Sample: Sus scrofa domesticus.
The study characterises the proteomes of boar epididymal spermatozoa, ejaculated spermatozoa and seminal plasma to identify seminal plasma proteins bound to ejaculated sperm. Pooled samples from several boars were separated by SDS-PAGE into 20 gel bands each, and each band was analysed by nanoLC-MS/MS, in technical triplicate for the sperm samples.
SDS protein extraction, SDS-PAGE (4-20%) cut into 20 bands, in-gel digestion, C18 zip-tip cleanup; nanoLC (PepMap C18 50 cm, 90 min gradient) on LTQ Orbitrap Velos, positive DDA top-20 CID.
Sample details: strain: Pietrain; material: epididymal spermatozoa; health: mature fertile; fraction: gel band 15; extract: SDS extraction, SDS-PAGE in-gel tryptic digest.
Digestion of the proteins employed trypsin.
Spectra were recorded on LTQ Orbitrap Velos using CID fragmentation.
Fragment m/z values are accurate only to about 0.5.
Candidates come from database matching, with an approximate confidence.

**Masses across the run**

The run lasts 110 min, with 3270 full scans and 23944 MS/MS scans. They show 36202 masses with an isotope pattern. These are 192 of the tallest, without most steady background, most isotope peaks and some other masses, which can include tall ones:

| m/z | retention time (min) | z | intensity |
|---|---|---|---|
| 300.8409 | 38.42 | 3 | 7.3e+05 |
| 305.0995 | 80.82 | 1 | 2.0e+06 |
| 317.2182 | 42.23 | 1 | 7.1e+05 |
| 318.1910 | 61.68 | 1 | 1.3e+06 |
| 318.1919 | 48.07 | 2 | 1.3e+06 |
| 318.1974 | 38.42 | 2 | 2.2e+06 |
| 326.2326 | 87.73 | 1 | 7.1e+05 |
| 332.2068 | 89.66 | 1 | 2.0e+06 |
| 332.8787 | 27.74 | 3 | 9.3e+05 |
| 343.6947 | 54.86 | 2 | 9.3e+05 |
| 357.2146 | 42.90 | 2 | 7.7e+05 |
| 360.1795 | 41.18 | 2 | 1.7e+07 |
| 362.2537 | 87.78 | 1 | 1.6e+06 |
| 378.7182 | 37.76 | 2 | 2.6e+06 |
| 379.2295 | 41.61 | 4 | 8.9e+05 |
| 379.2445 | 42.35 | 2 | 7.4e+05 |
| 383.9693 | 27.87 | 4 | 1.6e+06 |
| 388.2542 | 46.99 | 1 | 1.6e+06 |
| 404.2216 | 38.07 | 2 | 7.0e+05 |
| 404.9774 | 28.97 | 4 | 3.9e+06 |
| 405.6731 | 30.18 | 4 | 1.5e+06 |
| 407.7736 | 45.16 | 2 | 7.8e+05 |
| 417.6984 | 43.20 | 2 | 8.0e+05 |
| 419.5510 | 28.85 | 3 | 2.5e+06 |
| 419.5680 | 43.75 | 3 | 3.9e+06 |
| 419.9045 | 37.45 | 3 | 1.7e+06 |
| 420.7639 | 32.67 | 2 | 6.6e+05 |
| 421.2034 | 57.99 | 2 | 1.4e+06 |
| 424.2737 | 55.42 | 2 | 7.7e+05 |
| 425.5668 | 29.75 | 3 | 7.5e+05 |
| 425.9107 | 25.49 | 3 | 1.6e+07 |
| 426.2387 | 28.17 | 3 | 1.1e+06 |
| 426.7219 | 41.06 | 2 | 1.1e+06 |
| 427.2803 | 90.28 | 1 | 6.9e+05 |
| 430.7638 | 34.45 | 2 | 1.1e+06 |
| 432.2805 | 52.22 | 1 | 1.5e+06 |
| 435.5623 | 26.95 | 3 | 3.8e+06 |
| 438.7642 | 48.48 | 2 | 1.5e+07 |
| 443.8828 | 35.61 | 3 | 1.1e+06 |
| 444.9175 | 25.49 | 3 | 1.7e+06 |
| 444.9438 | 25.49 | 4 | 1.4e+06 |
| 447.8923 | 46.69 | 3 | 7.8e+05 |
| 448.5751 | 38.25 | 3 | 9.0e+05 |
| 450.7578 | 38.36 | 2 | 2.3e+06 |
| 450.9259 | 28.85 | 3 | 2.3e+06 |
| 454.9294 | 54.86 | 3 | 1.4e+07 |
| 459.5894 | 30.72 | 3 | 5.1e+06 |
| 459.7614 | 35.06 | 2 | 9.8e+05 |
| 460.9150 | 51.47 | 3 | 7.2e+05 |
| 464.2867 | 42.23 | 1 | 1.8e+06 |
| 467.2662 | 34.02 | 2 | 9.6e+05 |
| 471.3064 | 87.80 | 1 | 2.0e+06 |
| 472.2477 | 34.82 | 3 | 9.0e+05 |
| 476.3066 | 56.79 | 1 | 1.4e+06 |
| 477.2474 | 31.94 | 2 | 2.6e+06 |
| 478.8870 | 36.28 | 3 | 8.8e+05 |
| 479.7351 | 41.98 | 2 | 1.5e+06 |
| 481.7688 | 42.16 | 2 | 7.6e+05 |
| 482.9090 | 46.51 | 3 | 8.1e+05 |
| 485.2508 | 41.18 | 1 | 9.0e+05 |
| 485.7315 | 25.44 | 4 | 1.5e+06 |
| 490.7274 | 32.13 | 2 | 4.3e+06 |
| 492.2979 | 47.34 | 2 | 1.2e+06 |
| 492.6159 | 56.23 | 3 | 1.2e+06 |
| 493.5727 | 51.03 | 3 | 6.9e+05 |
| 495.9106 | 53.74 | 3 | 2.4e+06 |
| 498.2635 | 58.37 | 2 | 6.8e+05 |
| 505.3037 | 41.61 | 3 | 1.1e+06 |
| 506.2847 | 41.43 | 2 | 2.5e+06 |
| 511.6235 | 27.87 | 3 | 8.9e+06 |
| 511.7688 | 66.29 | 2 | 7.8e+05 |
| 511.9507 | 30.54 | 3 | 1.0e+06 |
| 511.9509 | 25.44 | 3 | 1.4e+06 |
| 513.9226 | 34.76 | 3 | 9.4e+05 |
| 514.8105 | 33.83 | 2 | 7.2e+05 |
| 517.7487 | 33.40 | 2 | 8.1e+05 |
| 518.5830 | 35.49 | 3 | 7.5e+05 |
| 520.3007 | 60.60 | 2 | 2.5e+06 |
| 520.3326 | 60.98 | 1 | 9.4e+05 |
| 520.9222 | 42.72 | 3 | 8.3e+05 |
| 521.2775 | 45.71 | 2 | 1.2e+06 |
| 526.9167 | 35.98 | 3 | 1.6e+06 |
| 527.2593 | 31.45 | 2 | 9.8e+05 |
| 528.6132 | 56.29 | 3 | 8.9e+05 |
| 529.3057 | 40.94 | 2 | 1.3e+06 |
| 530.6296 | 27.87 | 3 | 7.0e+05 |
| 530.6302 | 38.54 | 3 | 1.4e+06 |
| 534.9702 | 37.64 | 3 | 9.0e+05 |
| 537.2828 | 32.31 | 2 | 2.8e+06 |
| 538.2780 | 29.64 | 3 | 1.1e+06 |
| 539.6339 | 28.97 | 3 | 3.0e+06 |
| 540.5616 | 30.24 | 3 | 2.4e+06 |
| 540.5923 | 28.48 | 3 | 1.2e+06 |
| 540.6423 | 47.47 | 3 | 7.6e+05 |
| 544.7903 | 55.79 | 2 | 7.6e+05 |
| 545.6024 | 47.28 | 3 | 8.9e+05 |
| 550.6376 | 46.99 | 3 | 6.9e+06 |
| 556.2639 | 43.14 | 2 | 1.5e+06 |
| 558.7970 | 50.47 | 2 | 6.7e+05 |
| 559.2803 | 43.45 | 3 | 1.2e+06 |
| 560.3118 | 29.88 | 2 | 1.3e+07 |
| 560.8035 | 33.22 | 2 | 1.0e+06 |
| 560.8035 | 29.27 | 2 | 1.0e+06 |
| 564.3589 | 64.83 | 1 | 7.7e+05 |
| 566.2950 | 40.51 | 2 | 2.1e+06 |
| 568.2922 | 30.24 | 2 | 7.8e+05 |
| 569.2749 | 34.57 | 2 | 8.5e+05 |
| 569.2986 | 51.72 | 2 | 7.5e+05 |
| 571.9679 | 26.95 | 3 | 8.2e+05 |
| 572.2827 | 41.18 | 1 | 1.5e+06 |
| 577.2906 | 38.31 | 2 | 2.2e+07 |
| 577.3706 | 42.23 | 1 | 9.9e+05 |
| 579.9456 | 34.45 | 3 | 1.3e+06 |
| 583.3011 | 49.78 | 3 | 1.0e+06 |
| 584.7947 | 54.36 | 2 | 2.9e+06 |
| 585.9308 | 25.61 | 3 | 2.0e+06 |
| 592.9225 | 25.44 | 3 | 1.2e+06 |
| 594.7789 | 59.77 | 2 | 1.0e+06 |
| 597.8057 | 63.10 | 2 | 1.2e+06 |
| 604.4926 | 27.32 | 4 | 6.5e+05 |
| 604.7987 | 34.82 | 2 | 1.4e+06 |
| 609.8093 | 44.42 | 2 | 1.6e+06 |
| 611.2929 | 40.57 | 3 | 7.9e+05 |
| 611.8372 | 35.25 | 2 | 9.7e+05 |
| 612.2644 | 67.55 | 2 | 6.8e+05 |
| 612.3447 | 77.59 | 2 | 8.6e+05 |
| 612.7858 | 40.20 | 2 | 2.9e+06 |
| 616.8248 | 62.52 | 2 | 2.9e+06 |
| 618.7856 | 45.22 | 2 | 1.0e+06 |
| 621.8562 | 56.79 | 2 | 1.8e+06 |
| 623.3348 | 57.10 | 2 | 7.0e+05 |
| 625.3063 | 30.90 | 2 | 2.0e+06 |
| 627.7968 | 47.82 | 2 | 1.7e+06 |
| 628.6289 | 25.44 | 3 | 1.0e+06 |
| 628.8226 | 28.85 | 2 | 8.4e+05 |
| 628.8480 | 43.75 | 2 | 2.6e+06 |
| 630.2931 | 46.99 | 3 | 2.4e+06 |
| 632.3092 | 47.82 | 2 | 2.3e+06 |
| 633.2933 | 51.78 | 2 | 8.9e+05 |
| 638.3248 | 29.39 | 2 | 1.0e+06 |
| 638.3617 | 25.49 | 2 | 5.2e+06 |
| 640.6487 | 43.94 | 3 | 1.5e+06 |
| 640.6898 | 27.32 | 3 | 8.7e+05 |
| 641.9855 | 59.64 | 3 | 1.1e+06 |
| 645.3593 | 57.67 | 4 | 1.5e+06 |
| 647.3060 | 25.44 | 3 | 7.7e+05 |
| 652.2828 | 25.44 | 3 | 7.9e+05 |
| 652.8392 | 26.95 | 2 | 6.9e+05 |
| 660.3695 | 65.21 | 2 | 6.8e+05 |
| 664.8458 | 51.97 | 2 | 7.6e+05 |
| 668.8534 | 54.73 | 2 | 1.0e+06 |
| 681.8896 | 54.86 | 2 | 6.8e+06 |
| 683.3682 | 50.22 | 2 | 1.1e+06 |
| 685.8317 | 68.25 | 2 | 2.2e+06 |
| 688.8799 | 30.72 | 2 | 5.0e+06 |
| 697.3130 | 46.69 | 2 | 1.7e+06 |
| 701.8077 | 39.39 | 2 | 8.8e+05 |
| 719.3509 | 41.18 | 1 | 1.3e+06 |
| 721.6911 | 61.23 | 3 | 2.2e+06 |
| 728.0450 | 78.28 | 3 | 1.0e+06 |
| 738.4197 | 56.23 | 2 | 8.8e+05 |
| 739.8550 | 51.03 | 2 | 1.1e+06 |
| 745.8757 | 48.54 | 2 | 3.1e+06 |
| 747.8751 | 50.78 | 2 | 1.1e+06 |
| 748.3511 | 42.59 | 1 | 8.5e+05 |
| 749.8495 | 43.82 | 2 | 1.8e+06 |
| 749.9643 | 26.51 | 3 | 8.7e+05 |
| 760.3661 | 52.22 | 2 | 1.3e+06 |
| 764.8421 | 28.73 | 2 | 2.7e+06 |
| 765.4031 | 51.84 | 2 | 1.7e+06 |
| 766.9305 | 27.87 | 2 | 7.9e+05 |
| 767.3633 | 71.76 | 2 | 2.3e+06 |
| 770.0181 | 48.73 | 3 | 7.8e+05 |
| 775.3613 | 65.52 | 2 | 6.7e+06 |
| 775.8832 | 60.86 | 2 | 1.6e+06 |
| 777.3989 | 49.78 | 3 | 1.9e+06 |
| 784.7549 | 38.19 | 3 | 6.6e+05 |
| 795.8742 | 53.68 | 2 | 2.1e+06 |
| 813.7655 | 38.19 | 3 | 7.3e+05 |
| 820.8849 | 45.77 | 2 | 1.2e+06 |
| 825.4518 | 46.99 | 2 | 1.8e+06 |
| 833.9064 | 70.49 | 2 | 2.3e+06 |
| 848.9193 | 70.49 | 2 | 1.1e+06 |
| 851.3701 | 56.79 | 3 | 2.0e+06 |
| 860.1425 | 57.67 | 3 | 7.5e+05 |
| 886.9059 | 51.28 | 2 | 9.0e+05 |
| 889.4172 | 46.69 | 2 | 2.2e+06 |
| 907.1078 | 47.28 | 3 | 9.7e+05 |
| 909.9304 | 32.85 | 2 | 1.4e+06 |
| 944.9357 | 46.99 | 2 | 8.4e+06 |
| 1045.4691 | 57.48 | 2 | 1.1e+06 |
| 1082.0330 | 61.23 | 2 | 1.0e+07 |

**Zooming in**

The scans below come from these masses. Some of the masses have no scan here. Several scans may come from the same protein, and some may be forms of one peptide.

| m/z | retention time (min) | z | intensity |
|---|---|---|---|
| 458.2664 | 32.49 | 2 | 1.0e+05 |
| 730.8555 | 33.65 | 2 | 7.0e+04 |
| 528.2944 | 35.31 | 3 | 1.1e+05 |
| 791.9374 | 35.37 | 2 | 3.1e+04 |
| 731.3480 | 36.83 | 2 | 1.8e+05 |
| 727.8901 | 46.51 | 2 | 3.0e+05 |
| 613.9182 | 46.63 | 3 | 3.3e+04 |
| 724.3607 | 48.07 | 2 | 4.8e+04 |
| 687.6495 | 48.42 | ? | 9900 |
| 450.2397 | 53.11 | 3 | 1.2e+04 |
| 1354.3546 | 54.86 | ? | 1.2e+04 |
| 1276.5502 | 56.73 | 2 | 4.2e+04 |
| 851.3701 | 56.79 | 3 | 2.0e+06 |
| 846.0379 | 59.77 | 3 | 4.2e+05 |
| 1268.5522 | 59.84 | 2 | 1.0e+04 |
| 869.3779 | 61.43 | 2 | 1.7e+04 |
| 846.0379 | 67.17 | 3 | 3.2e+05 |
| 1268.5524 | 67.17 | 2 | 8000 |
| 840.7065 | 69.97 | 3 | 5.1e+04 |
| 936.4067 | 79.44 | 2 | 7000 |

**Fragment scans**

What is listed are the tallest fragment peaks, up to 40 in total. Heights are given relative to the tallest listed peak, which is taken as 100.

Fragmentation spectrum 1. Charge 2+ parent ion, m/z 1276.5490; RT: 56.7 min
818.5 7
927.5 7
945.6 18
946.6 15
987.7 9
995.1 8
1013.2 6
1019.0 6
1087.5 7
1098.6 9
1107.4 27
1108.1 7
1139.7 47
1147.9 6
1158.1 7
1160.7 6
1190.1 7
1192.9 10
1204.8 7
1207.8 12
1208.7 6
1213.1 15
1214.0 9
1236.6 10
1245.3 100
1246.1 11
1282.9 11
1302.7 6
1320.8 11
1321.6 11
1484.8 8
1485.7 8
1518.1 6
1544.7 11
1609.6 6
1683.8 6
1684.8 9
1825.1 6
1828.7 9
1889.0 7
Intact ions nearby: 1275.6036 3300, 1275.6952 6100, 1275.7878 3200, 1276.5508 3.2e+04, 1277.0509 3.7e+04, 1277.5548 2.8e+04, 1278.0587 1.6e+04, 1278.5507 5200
Fragment assignments:
ion	m/z
y9+	945.6
y11+ +FD	1207.8
y12+ +L	1320.8
y15+ +AEY	1683.8
b17++	987.7
y9-H2O+	927.5
y12-H2O+	1302.7
y11+ M+1	1208.7
y12+ M+1	1321.6
Match: M[Oxidation]GAPEYGM[Oxidation]AEYLFDKHTLGSSES
Estimated confidence: 0.60
Other possibilities: none in contention

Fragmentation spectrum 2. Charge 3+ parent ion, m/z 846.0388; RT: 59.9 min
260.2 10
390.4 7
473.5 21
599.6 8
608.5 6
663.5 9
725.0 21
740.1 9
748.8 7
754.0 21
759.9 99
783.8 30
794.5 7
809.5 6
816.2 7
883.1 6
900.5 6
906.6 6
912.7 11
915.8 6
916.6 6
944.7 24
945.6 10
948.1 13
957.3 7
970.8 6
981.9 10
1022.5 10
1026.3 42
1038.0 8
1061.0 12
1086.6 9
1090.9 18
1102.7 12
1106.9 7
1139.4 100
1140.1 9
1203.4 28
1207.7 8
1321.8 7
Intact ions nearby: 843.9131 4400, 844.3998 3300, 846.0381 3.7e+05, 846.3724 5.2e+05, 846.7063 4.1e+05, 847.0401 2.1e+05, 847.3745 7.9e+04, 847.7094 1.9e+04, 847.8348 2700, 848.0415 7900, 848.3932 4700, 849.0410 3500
Fragment assignments:
ion	m/z
y9++	473.5
y11+ +FD	1207.7
y17++	944.7
y18++ +Y	1026.3
y19++ +E	1090.9
y20++ +P	1139.4
y20+++	759.9
y21+++ +A	783.8
y22++ +G	1203.4
b3+ +MGA	260.2
Match: MGAPEYGM[Oxidation]AEYLFDKHTLGSSES
Estimated confidence: 0.90
Other possibilities: none in contention

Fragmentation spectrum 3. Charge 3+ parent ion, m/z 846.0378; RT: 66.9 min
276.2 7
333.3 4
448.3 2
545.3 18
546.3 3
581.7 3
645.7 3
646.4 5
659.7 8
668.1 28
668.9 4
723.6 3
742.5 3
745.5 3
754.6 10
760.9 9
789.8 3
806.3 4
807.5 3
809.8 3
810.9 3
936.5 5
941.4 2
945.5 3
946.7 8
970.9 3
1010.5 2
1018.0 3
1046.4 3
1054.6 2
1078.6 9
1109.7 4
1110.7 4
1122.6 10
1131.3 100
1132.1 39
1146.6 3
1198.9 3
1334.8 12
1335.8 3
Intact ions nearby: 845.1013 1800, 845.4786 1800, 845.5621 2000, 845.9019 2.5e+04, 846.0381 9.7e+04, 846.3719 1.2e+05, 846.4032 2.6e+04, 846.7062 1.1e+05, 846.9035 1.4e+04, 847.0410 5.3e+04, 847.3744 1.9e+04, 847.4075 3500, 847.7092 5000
Fragment assignments:
ion	m/z
y9+	945.5
y13++	742.5
y17++	936.5
y18++ +Y	1018.0
y20++ +PE	1131.3
y20+++	754.6
b3+ +M[Oxidation]GA	276.2
y5-H2O+	448.3
Match: M[Oxidation]GAPEYGMAEYLFDKHTLGSSES
Estimated confidence: 0.60
Other possibilities: none in contention

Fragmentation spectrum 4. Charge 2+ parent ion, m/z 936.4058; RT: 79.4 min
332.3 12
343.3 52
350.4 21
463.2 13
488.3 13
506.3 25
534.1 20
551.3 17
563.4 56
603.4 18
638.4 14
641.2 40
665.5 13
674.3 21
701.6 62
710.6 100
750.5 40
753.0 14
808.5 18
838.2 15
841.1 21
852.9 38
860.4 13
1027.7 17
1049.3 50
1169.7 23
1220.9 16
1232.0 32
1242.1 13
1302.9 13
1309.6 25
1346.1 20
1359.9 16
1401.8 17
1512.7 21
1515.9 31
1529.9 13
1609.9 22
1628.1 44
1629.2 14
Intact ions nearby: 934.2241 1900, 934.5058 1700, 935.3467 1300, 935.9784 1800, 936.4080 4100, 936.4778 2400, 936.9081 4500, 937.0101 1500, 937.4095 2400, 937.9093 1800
Fragment assignments:
ion	m/z
y3+ +PAR	343.3
y4+ +Y	506.3
y5+ +G	563.4
y6+ +F	710.6
y10+	1232.0
y11+ +Q	1359.9
b3+ +SFD	350.4
b5+ +YQ	641.2
b10+	1309.6
b12+ +GY	1529.9
y4-H2O+	488.3
y12-H2O++	753.0
b3-H2O+	332.3
b12-NH3+	1512.7
Match: SFDYQC[Carbamidomethyl]FDVFGYPAR
Estimated confidence: 0.99
Other possibilities: none in contention

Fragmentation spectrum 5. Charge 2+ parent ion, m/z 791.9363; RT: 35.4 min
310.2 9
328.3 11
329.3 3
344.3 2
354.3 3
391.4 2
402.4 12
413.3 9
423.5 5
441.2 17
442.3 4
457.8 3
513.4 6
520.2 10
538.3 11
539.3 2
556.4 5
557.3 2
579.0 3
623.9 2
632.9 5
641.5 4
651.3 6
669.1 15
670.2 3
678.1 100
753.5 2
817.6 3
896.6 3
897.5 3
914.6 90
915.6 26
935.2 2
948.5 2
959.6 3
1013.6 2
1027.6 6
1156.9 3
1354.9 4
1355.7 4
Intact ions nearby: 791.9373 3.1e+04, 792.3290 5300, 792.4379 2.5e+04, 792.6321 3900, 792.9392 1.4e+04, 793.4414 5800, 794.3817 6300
Fragment assignments:
ion	m/z
y4+	402.4
y8+	817.6
y9+ +P	914.6
y9++	457.8
y10+ +I	1027.6
y11+ +E	1156.9
y11++	579.0
y13+ +PT	1354.9
y13++	678.1
b5+	556.4
y5-NH3+	513.4
y9-H2O+	896.6
b5-H2O+	538.3
b6-H2O+	651.3
b9-H2O+	948.5
a6+	641.5
y13-H2O++ or b6+	669.1
b5-H2O+ M+1	539.3
b5+ M+1	557.3
y9+ M+1	915.6
Match: EVPTEIPLSSKPSAK
Estimated confidence: 0.90
Other possibilities: none in contention

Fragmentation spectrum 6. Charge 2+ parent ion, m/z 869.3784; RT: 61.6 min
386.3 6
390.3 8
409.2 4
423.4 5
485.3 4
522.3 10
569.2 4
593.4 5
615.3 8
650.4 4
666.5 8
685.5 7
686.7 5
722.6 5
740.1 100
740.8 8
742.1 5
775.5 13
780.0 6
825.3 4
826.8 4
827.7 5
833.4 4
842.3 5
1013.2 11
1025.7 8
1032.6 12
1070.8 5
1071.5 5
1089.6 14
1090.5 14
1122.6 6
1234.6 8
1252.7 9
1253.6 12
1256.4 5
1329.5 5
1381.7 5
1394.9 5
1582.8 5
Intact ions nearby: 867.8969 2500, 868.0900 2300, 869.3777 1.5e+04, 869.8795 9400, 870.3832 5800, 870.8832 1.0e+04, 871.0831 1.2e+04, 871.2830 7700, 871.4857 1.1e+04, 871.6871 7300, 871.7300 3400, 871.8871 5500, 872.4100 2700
Fragment assignments:
ion	m/z
y4+	522.3
y5+ +Y	685.5
y8+ +M[Oxidation]AE	1032.6
y9+ +G	1089.6
y10+ +Y	1252.7
y11+ +E	1381.7
y12++ +P	740.1
y13++ +A	775.5
y10-H2O+	1234.6
Match: MGAPEYGM[Oxidation]AEYLFDK
Estimated confidence: 0.99
Other possibilities: none in contention

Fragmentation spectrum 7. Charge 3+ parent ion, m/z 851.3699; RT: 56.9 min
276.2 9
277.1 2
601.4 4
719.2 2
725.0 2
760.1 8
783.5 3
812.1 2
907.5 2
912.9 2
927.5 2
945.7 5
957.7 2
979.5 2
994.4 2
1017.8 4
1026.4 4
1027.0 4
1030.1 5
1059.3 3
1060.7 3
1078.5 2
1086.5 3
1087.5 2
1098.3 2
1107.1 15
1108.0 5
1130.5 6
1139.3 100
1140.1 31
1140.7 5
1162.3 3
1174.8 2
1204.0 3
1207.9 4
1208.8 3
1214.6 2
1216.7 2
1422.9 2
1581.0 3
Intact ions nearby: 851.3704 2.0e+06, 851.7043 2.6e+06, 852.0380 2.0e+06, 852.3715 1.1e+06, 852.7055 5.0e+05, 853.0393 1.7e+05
Relative to scan 2, this peptide measures about 15.99 Da heavier. The peaks in common include scan 2's y11+, y18++, y20++ and y20+++. Moved by the same mass: scan 2's b3+ to 276.2.
Fragment assignments:
ion	m/z
y9+	945.7
y10+ +D	1060.7
y11+ +F	1207.9
y18++	1026.4
y20++ +PE	1139.3
y20+++	760.1
y21++ +A	1174.8
b3+ +M[Oxidation]GA	276.2
b20-H2O++	1107.1
y11+ M+1	1208.8
Match: M[Oxidation]GAPEYGM[Oxidation]AEYLFDKHTLGSSES
Estimated confidence: 0.90
Other possibilities: none in contention

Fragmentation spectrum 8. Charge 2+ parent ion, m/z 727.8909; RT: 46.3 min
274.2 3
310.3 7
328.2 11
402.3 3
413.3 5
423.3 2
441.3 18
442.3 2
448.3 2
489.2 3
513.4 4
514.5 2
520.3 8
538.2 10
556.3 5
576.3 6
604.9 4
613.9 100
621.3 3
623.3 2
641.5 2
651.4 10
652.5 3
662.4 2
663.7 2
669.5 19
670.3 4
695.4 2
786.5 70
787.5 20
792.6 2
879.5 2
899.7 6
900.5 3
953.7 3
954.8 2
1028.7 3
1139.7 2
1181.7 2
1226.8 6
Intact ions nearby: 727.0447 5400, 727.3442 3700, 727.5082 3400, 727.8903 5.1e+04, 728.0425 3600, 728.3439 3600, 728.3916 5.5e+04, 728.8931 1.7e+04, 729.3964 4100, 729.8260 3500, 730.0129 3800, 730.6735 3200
Relative to scan 5, this peptide measures about 128.09 Da lighter. Recurring here: scan 5's b5+. Shifted by that mass: that scan's y4+ to 274.2 (y3+ here), y9+ to 786.5 (y8+ here), y10+ to 899.7 (y9+ here), y11+ to 1028.7 (y10+ here), y13+ to 1226.8 (y12+ here).
Fragment assignments:
ion	m/z
y3+ +PSA	274.2
y4+ +K	402.3
y5+ +S	489.2
y6+ +S	576.3
y8+ +PL	786.5
y9+ +I	899.7
y10+ +E	1028.7
y12+ +PT	1226.8
y12++	613.9
y13++ +V	663.7
b5+	556.3
b6+ +I	669.5
b8+ +PL	879.5
b11+ +SSK	1181.7
y9-H2O++	441.3
b5-H2O+	538.2
b6-H2O+	651.4
a6+	641.5
b6-H2O+ M+1	652.5
y8+ M+1	787.5
y9+ M+1	900.5
Match: EVPTEIPLSSKPSA
Estimated confidence: 0.99
Other possibilities: none in contention

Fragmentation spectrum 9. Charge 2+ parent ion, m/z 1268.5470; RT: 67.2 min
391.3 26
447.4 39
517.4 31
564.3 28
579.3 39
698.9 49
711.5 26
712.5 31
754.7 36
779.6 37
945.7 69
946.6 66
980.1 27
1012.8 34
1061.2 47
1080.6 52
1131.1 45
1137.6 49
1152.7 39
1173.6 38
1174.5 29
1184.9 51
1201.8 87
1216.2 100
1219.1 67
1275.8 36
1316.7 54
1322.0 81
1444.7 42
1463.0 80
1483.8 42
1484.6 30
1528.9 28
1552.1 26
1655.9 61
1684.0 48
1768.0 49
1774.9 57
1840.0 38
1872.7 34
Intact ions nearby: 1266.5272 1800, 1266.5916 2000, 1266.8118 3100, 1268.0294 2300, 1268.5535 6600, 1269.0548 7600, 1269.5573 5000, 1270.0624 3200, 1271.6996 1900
Fragment assignments:
ion	m/z
y6+	579.3
y9+ +KHT	945.7
y13+	1483.8
y15+ +AE	1684.0
y20++	1131.1
y4-H2O+	391.3
y13+ M+1	1484.6
Match: M[Oxidation]GAPEYGMAEYLFDKHTLGSSES
Estimated confidence: 0.75
Other possibilities: MGAPEYGM[Oxidation]AEYLFDKHTLGSSES (0.15)
The fragments leave the site open.

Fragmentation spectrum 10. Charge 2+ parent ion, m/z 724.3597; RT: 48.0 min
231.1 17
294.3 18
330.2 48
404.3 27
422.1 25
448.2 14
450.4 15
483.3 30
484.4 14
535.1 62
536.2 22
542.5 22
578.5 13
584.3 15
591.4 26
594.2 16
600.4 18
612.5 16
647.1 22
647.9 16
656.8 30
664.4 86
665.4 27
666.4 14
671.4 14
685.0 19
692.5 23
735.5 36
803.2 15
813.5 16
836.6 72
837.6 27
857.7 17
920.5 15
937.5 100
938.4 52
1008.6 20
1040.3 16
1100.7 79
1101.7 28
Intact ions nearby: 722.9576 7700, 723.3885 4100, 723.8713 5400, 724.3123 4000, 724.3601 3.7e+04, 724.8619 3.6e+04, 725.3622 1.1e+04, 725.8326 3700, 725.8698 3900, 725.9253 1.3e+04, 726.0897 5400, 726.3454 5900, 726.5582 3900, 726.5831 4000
Fragment assignments:
ion	m/z
y2+ +M[Oxidation]K	294.3
y3+ +Q	422.1
y4+ +L	535.1
y5+ +E	664.4
y6+ +A	735.5
y7+ +T	836.6
y8+ +T	937.5
y9+ +Y	1100.7
y10++ +V	600.4
b5+	612.5
y3-H2O+	404.3
y8-NH3+	920.5
b2-H2O+	231.1
b3-H2O+	330.2
b5-H2O+	594.2
b9-H2O+	1008.6
a4+	483.3
a5+	584.3
y4+ M+1	536.2
y5+ M+1	665.4
y7+ M+1	837.6
y8+ M+1	938.4
y9+ M+1	1101.7
Match: FTVYTTAELQM[Oxidation]K
Estimated confidence: 0.99
Other possibilities: none in contention

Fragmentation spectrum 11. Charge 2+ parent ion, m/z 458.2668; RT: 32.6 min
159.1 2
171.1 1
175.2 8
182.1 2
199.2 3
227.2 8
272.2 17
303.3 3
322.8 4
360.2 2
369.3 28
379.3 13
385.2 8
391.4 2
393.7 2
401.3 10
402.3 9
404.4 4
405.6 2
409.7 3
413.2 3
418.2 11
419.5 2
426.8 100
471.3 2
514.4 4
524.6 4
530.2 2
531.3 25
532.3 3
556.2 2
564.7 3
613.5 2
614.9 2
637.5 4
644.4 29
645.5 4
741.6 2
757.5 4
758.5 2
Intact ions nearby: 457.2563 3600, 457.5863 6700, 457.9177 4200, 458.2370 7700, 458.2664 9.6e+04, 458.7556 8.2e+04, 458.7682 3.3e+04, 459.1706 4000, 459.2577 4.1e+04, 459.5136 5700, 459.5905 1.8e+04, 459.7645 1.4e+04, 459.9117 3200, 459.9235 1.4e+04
Fragment assignments:
ion	m/z
y1+ +R	175.2
y2+ +Q	303.3
y3+ +V	402.3
y4+ +E	531.3
y5+ +L	644.4
y5++	322.8
y6+ +I	757.5
y6++	379.3
b2+ +SA	159.1
b3+ +I	272.2
b4+ +L	385.2
b5+ +E	514.4
b6+ +V	613.5
y4+ M+1	532.3
y5+ M+1	645.5
y6+ M+1	758.5
Match: SAILEVQR
Estimated confidence: 0.99
Other possibilities: none in contention

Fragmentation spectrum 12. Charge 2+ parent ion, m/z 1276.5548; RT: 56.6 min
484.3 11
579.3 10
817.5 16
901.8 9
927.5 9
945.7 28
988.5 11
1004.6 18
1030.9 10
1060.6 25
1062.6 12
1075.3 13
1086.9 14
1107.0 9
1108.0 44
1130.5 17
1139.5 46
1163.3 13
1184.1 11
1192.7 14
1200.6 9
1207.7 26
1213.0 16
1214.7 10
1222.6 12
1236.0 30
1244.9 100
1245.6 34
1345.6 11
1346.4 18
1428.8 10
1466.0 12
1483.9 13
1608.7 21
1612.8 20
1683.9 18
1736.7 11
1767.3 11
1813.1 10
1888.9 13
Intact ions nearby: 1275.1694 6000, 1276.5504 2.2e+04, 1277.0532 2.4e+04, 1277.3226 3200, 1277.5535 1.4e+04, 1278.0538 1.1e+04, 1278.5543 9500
Same neutral mass as scan 7, at another charge and at about the same time. The peaks in common include that scan's y9+, y10+ and y11+.
Fragment assignments:
ion	m/z
y6+	579.3
y8+ +HT	817.5
y9+ +K	945.7
y10+ +D	1060.6
y11+ +F	1207.7
y13+ +YL	1483.9
y14+ +E	1612.8
y15+ +A	1683.9
b12+	1345.6
y9-H2O+	927.5
b5-H2O+	484.3
Match: M[Oxidation]GAPEYGM[Oxidation]AEYLFDKHTLGSSES
Estimated confidence: 0.90
Other possibilities: none in contention

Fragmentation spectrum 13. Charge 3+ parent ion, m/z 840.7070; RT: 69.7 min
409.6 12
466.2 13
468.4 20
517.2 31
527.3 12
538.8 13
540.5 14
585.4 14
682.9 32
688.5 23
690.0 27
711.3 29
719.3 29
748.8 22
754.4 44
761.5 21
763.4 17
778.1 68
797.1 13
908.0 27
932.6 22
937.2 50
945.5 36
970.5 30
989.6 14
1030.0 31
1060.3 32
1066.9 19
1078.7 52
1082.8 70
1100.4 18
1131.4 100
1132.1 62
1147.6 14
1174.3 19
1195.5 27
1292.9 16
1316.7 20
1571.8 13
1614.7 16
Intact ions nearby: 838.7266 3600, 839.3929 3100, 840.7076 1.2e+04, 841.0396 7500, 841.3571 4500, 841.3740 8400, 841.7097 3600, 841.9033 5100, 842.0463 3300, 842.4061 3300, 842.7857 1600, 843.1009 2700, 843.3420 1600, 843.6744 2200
Compared with scan 2, the neutral mass is about 16.00 Da lighter. Moved by the same mass, divided by the ion's charge: that scan's y19++ to 1082.8, y20++ to 1131.4, y20+++ to 754.4, y21+++ to 778.1, y22++ to 1195.5.
Fragment assignments:
ion	m/z
y5+	466.2
y9+	945.5
y10+ +D	1060.3
y16++	908.0
y19++ +EYG	1082.8
y20++ +P	1131.4
y20+++	754.4
y21+++ +A	778.1
y22++ +G	1195.5
y22+++	797.1
b20++	1100.4
Match: MGAPEYGMAEYLFDKHTLGSSES
Estimated confidence: 0.90
Other possibilities: none in contention

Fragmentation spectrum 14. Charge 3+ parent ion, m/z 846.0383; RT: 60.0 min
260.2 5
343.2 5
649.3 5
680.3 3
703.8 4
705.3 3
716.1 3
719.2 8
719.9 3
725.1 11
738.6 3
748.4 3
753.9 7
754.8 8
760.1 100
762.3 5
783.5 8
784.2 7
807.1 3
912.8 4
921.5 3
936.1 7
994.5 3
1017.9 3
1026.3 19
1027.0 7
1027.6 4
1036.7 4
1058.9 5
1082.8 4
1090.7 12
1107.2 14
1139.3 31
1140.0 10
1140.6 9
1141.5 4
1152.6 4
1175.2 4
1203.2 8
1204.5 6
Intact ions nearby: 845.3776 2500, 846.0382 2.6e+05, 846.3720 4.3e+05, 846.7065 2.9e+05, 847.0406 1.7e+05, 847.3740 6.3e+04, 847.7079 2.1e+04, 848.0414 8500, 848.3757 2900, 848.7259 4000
The same precursor as scan 2 and at about the same time. Recurring here: scan 2's b3+, y18++, y19++, y20++, y20+++, y21+++ and y22++.
Fragment assignments:
ion	m/z
y7+	680.3
y14++	807.1
y18++	1026.3
y19++ +E	1090.7
y20++ +P	1139.3
y20+++	760.1
y21+++ +A	783.5
y22++ +G	1203.2
b3+ +MGA	260.2
b6+ +PEY	649.3
Match: MGAPEYGM[Oxidation]AEYLFDKHTLGSSES
Estimated confidence: 0.85
Other possibilities: none in contention

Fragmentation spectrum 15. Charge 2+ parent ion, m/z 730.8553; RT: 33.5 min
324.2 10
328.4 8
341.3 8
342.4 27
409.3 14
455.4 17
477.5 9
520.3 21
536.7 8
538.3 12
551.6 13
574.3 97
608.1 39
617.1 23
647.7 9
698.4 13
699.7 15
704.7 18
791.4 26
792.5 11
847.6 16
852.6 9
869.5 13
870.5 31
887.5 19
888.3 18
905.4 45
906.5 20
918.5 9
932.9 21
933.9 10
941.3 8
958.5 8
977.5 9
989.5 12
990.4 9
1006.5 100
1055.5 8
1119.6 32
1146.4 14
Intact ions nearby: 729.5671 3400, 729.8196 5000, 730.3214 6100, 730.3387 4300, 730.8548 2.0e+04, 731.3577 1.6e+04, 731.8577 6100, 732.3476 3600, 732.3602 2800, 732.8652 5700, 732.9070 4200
Fragment assignments:
ion	m/z
y6+	574.3
y8+ +GC[Carbamidomethyl]	791.4
y9+ +N	905.4
y10+ +T	1006.5
y11+ +L	1119.6
y12++ +L	617.1
b3+ +EVL	342.4
b4+ +L	455.4
b8+	887.5
y10-NH3+	989.5
y12-H2O++	608.1
b3-H2O+	324.2
b8-H2O+	869.5
b8-NH3+	870.5
y8+ M+1	792.5
y9+ M+1	906.5
y10-NH3+ M+1	990.4
Match: EVLLTNGC[Carbamidomethyl]PGGESK
Estimated confidence: 0.99
Other possibilities: none in contention

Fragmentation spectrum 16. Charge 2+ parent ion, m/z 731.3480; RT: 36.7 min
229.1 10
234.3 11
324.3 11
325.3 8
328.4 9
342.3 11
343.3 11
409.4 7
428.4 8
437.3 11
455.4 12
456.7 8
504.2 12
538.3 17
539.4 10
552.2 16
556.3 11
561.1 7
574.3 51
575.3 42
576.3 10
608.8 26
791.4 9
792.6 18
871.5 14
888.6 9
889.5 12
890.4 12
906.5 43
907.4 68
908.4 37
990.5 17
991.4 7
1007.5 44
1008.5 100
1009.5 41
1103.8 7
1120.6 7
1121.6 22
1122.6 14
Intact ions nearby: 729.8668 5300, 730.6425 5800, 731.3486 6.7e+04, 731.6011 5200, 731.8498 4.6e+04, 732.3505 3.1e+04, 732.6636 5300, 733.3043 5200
Relative to scan 15, this peptide measures about 0.99 Da heavier. Recurring here: that scan's b3+, b4+, y6+ and y8+.
Fragment assignments:
ion	m/z
y2+ +SK	234.3
y6+	574.3
y8+ +GC[Carbamidomethyl]	791.4
y9+ +N[Deamidated]	906.5
y10+ +T	1007.5
y10++	504.2
y11+ +L	1120.6
y11++	561.1
b2+ +EV	229.1
b3+ +L	342.3
b4+ +L	455.4
b8+	888.6
y10-NH3+	990.5
y11-NH3+	1103.8
b3-H2O+	324.3
b4-H2O+	437.3
b5-H2O+	538.3
b8-NH3+	871.5
y10-NH3+ M+1	991.4
Match: EVLLTN[Deamidated]GC[Carbamidomethyl]PGGESK
Estimated confidence: 0.90
Other possibilities: none in contention

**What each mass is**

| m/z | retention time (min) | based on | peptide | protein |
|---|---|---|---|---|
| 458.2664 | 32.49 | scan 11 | SAILEVQR | SPACA1 |
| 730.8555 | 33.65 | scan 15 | EVLLTNGC[Carbamidomethyl]PGGESK | SPACA1 |
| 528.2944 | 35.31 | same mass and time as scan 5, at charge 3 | EVPTEIPLSSKPSAK | Rho guanine nucleotide exchange factor 7 isoform e (A0A480W894) |
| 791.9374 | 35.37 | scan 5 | EVPTEIPLSSKPSAK | Rho guanine nucleotide exchange factor 7 isoform e (A0A480W894) |
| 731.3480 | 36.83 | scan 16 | EVLLTN[Deamidated]GC[Carbamidomethyl]PGGESK | SPACA1 |
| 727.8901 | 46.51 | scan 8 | EVPTEIPLSSKPSA | Rho guanine nucleotide exchange factor 7 isoform e (A0A480W894) |
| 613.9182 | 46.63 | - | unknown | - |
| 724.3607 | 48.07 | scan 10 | FTVYTTAELQM[Oxidation]K | SPACA1 |
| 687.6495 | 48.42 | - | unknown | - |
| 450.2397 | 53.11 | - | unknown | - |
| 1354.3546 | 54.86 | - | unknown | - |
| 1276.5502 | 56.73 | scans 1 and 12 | M[Oxidation]GAPEYGM[Oxidation]AEYLFDKHTLGSSES | FTH1 |
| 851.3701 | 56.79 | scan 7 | M[Oxidation]GAPEYGM[Oxidation]AEYLFDKHTLGSSES | FTH1 |
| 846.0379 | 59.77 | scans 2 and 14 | MGAPEYGM[Oxidation]AEYLFDKHTLGSSES | FTH1 |
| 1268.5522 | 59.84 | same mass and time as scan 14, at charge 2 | MGAPEYGM[Oxidation]AEYLFDKHTLGSSES | FTH1 |
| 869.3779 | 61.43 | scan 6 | MGAPEYGM[Oxidation]AEYLFDK | FTH1 |
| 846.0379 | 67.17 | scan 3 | M[Oxidation]GAPEYGMAEYLFDKHTLGSSES (uncertain) | FTH1, if the peptide is right |
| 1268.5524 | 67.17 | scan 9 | M[Oxidation]GAPEYGMAEYLFDKHTLGSSES (site uncertain) | FTH1 |
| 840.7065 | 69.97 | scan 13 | MGAPEYGMAEYLFDKHTLGSSES | FTH1 |
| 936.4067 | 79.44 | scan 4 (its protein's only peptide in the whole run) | SFDYQC[Carbamidomethyl]FDVFGYPAR | Disintegrin and metalloproteinase domain-containing protein 1a-like (A0A8D0SJK8) (rests on one peptide) |

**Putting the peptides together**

- Scans 2, 6, 7, 9, 12, 13 and 14: 2 peptides of Ferritin (FTH1, A0A8D1KMQ5). These scans cover residues 166-188 of its 188 residues. Scans 1 and 3 may belong here too.
- Scans 5 and 8: 2 peptides of Rho guanine nucleotide exchange factor 7 isoform e (A0A480W894). These scans cover residues 865-879 of its 916 residues.
- Scans 10, 11, 15 and 16: 3 peptides of Sperm acrosome membrane-associated protein 1 (SPACA1, D5K8A9). These scans cover residues 94-107, 167-174 and 197-208 of its 295 residues.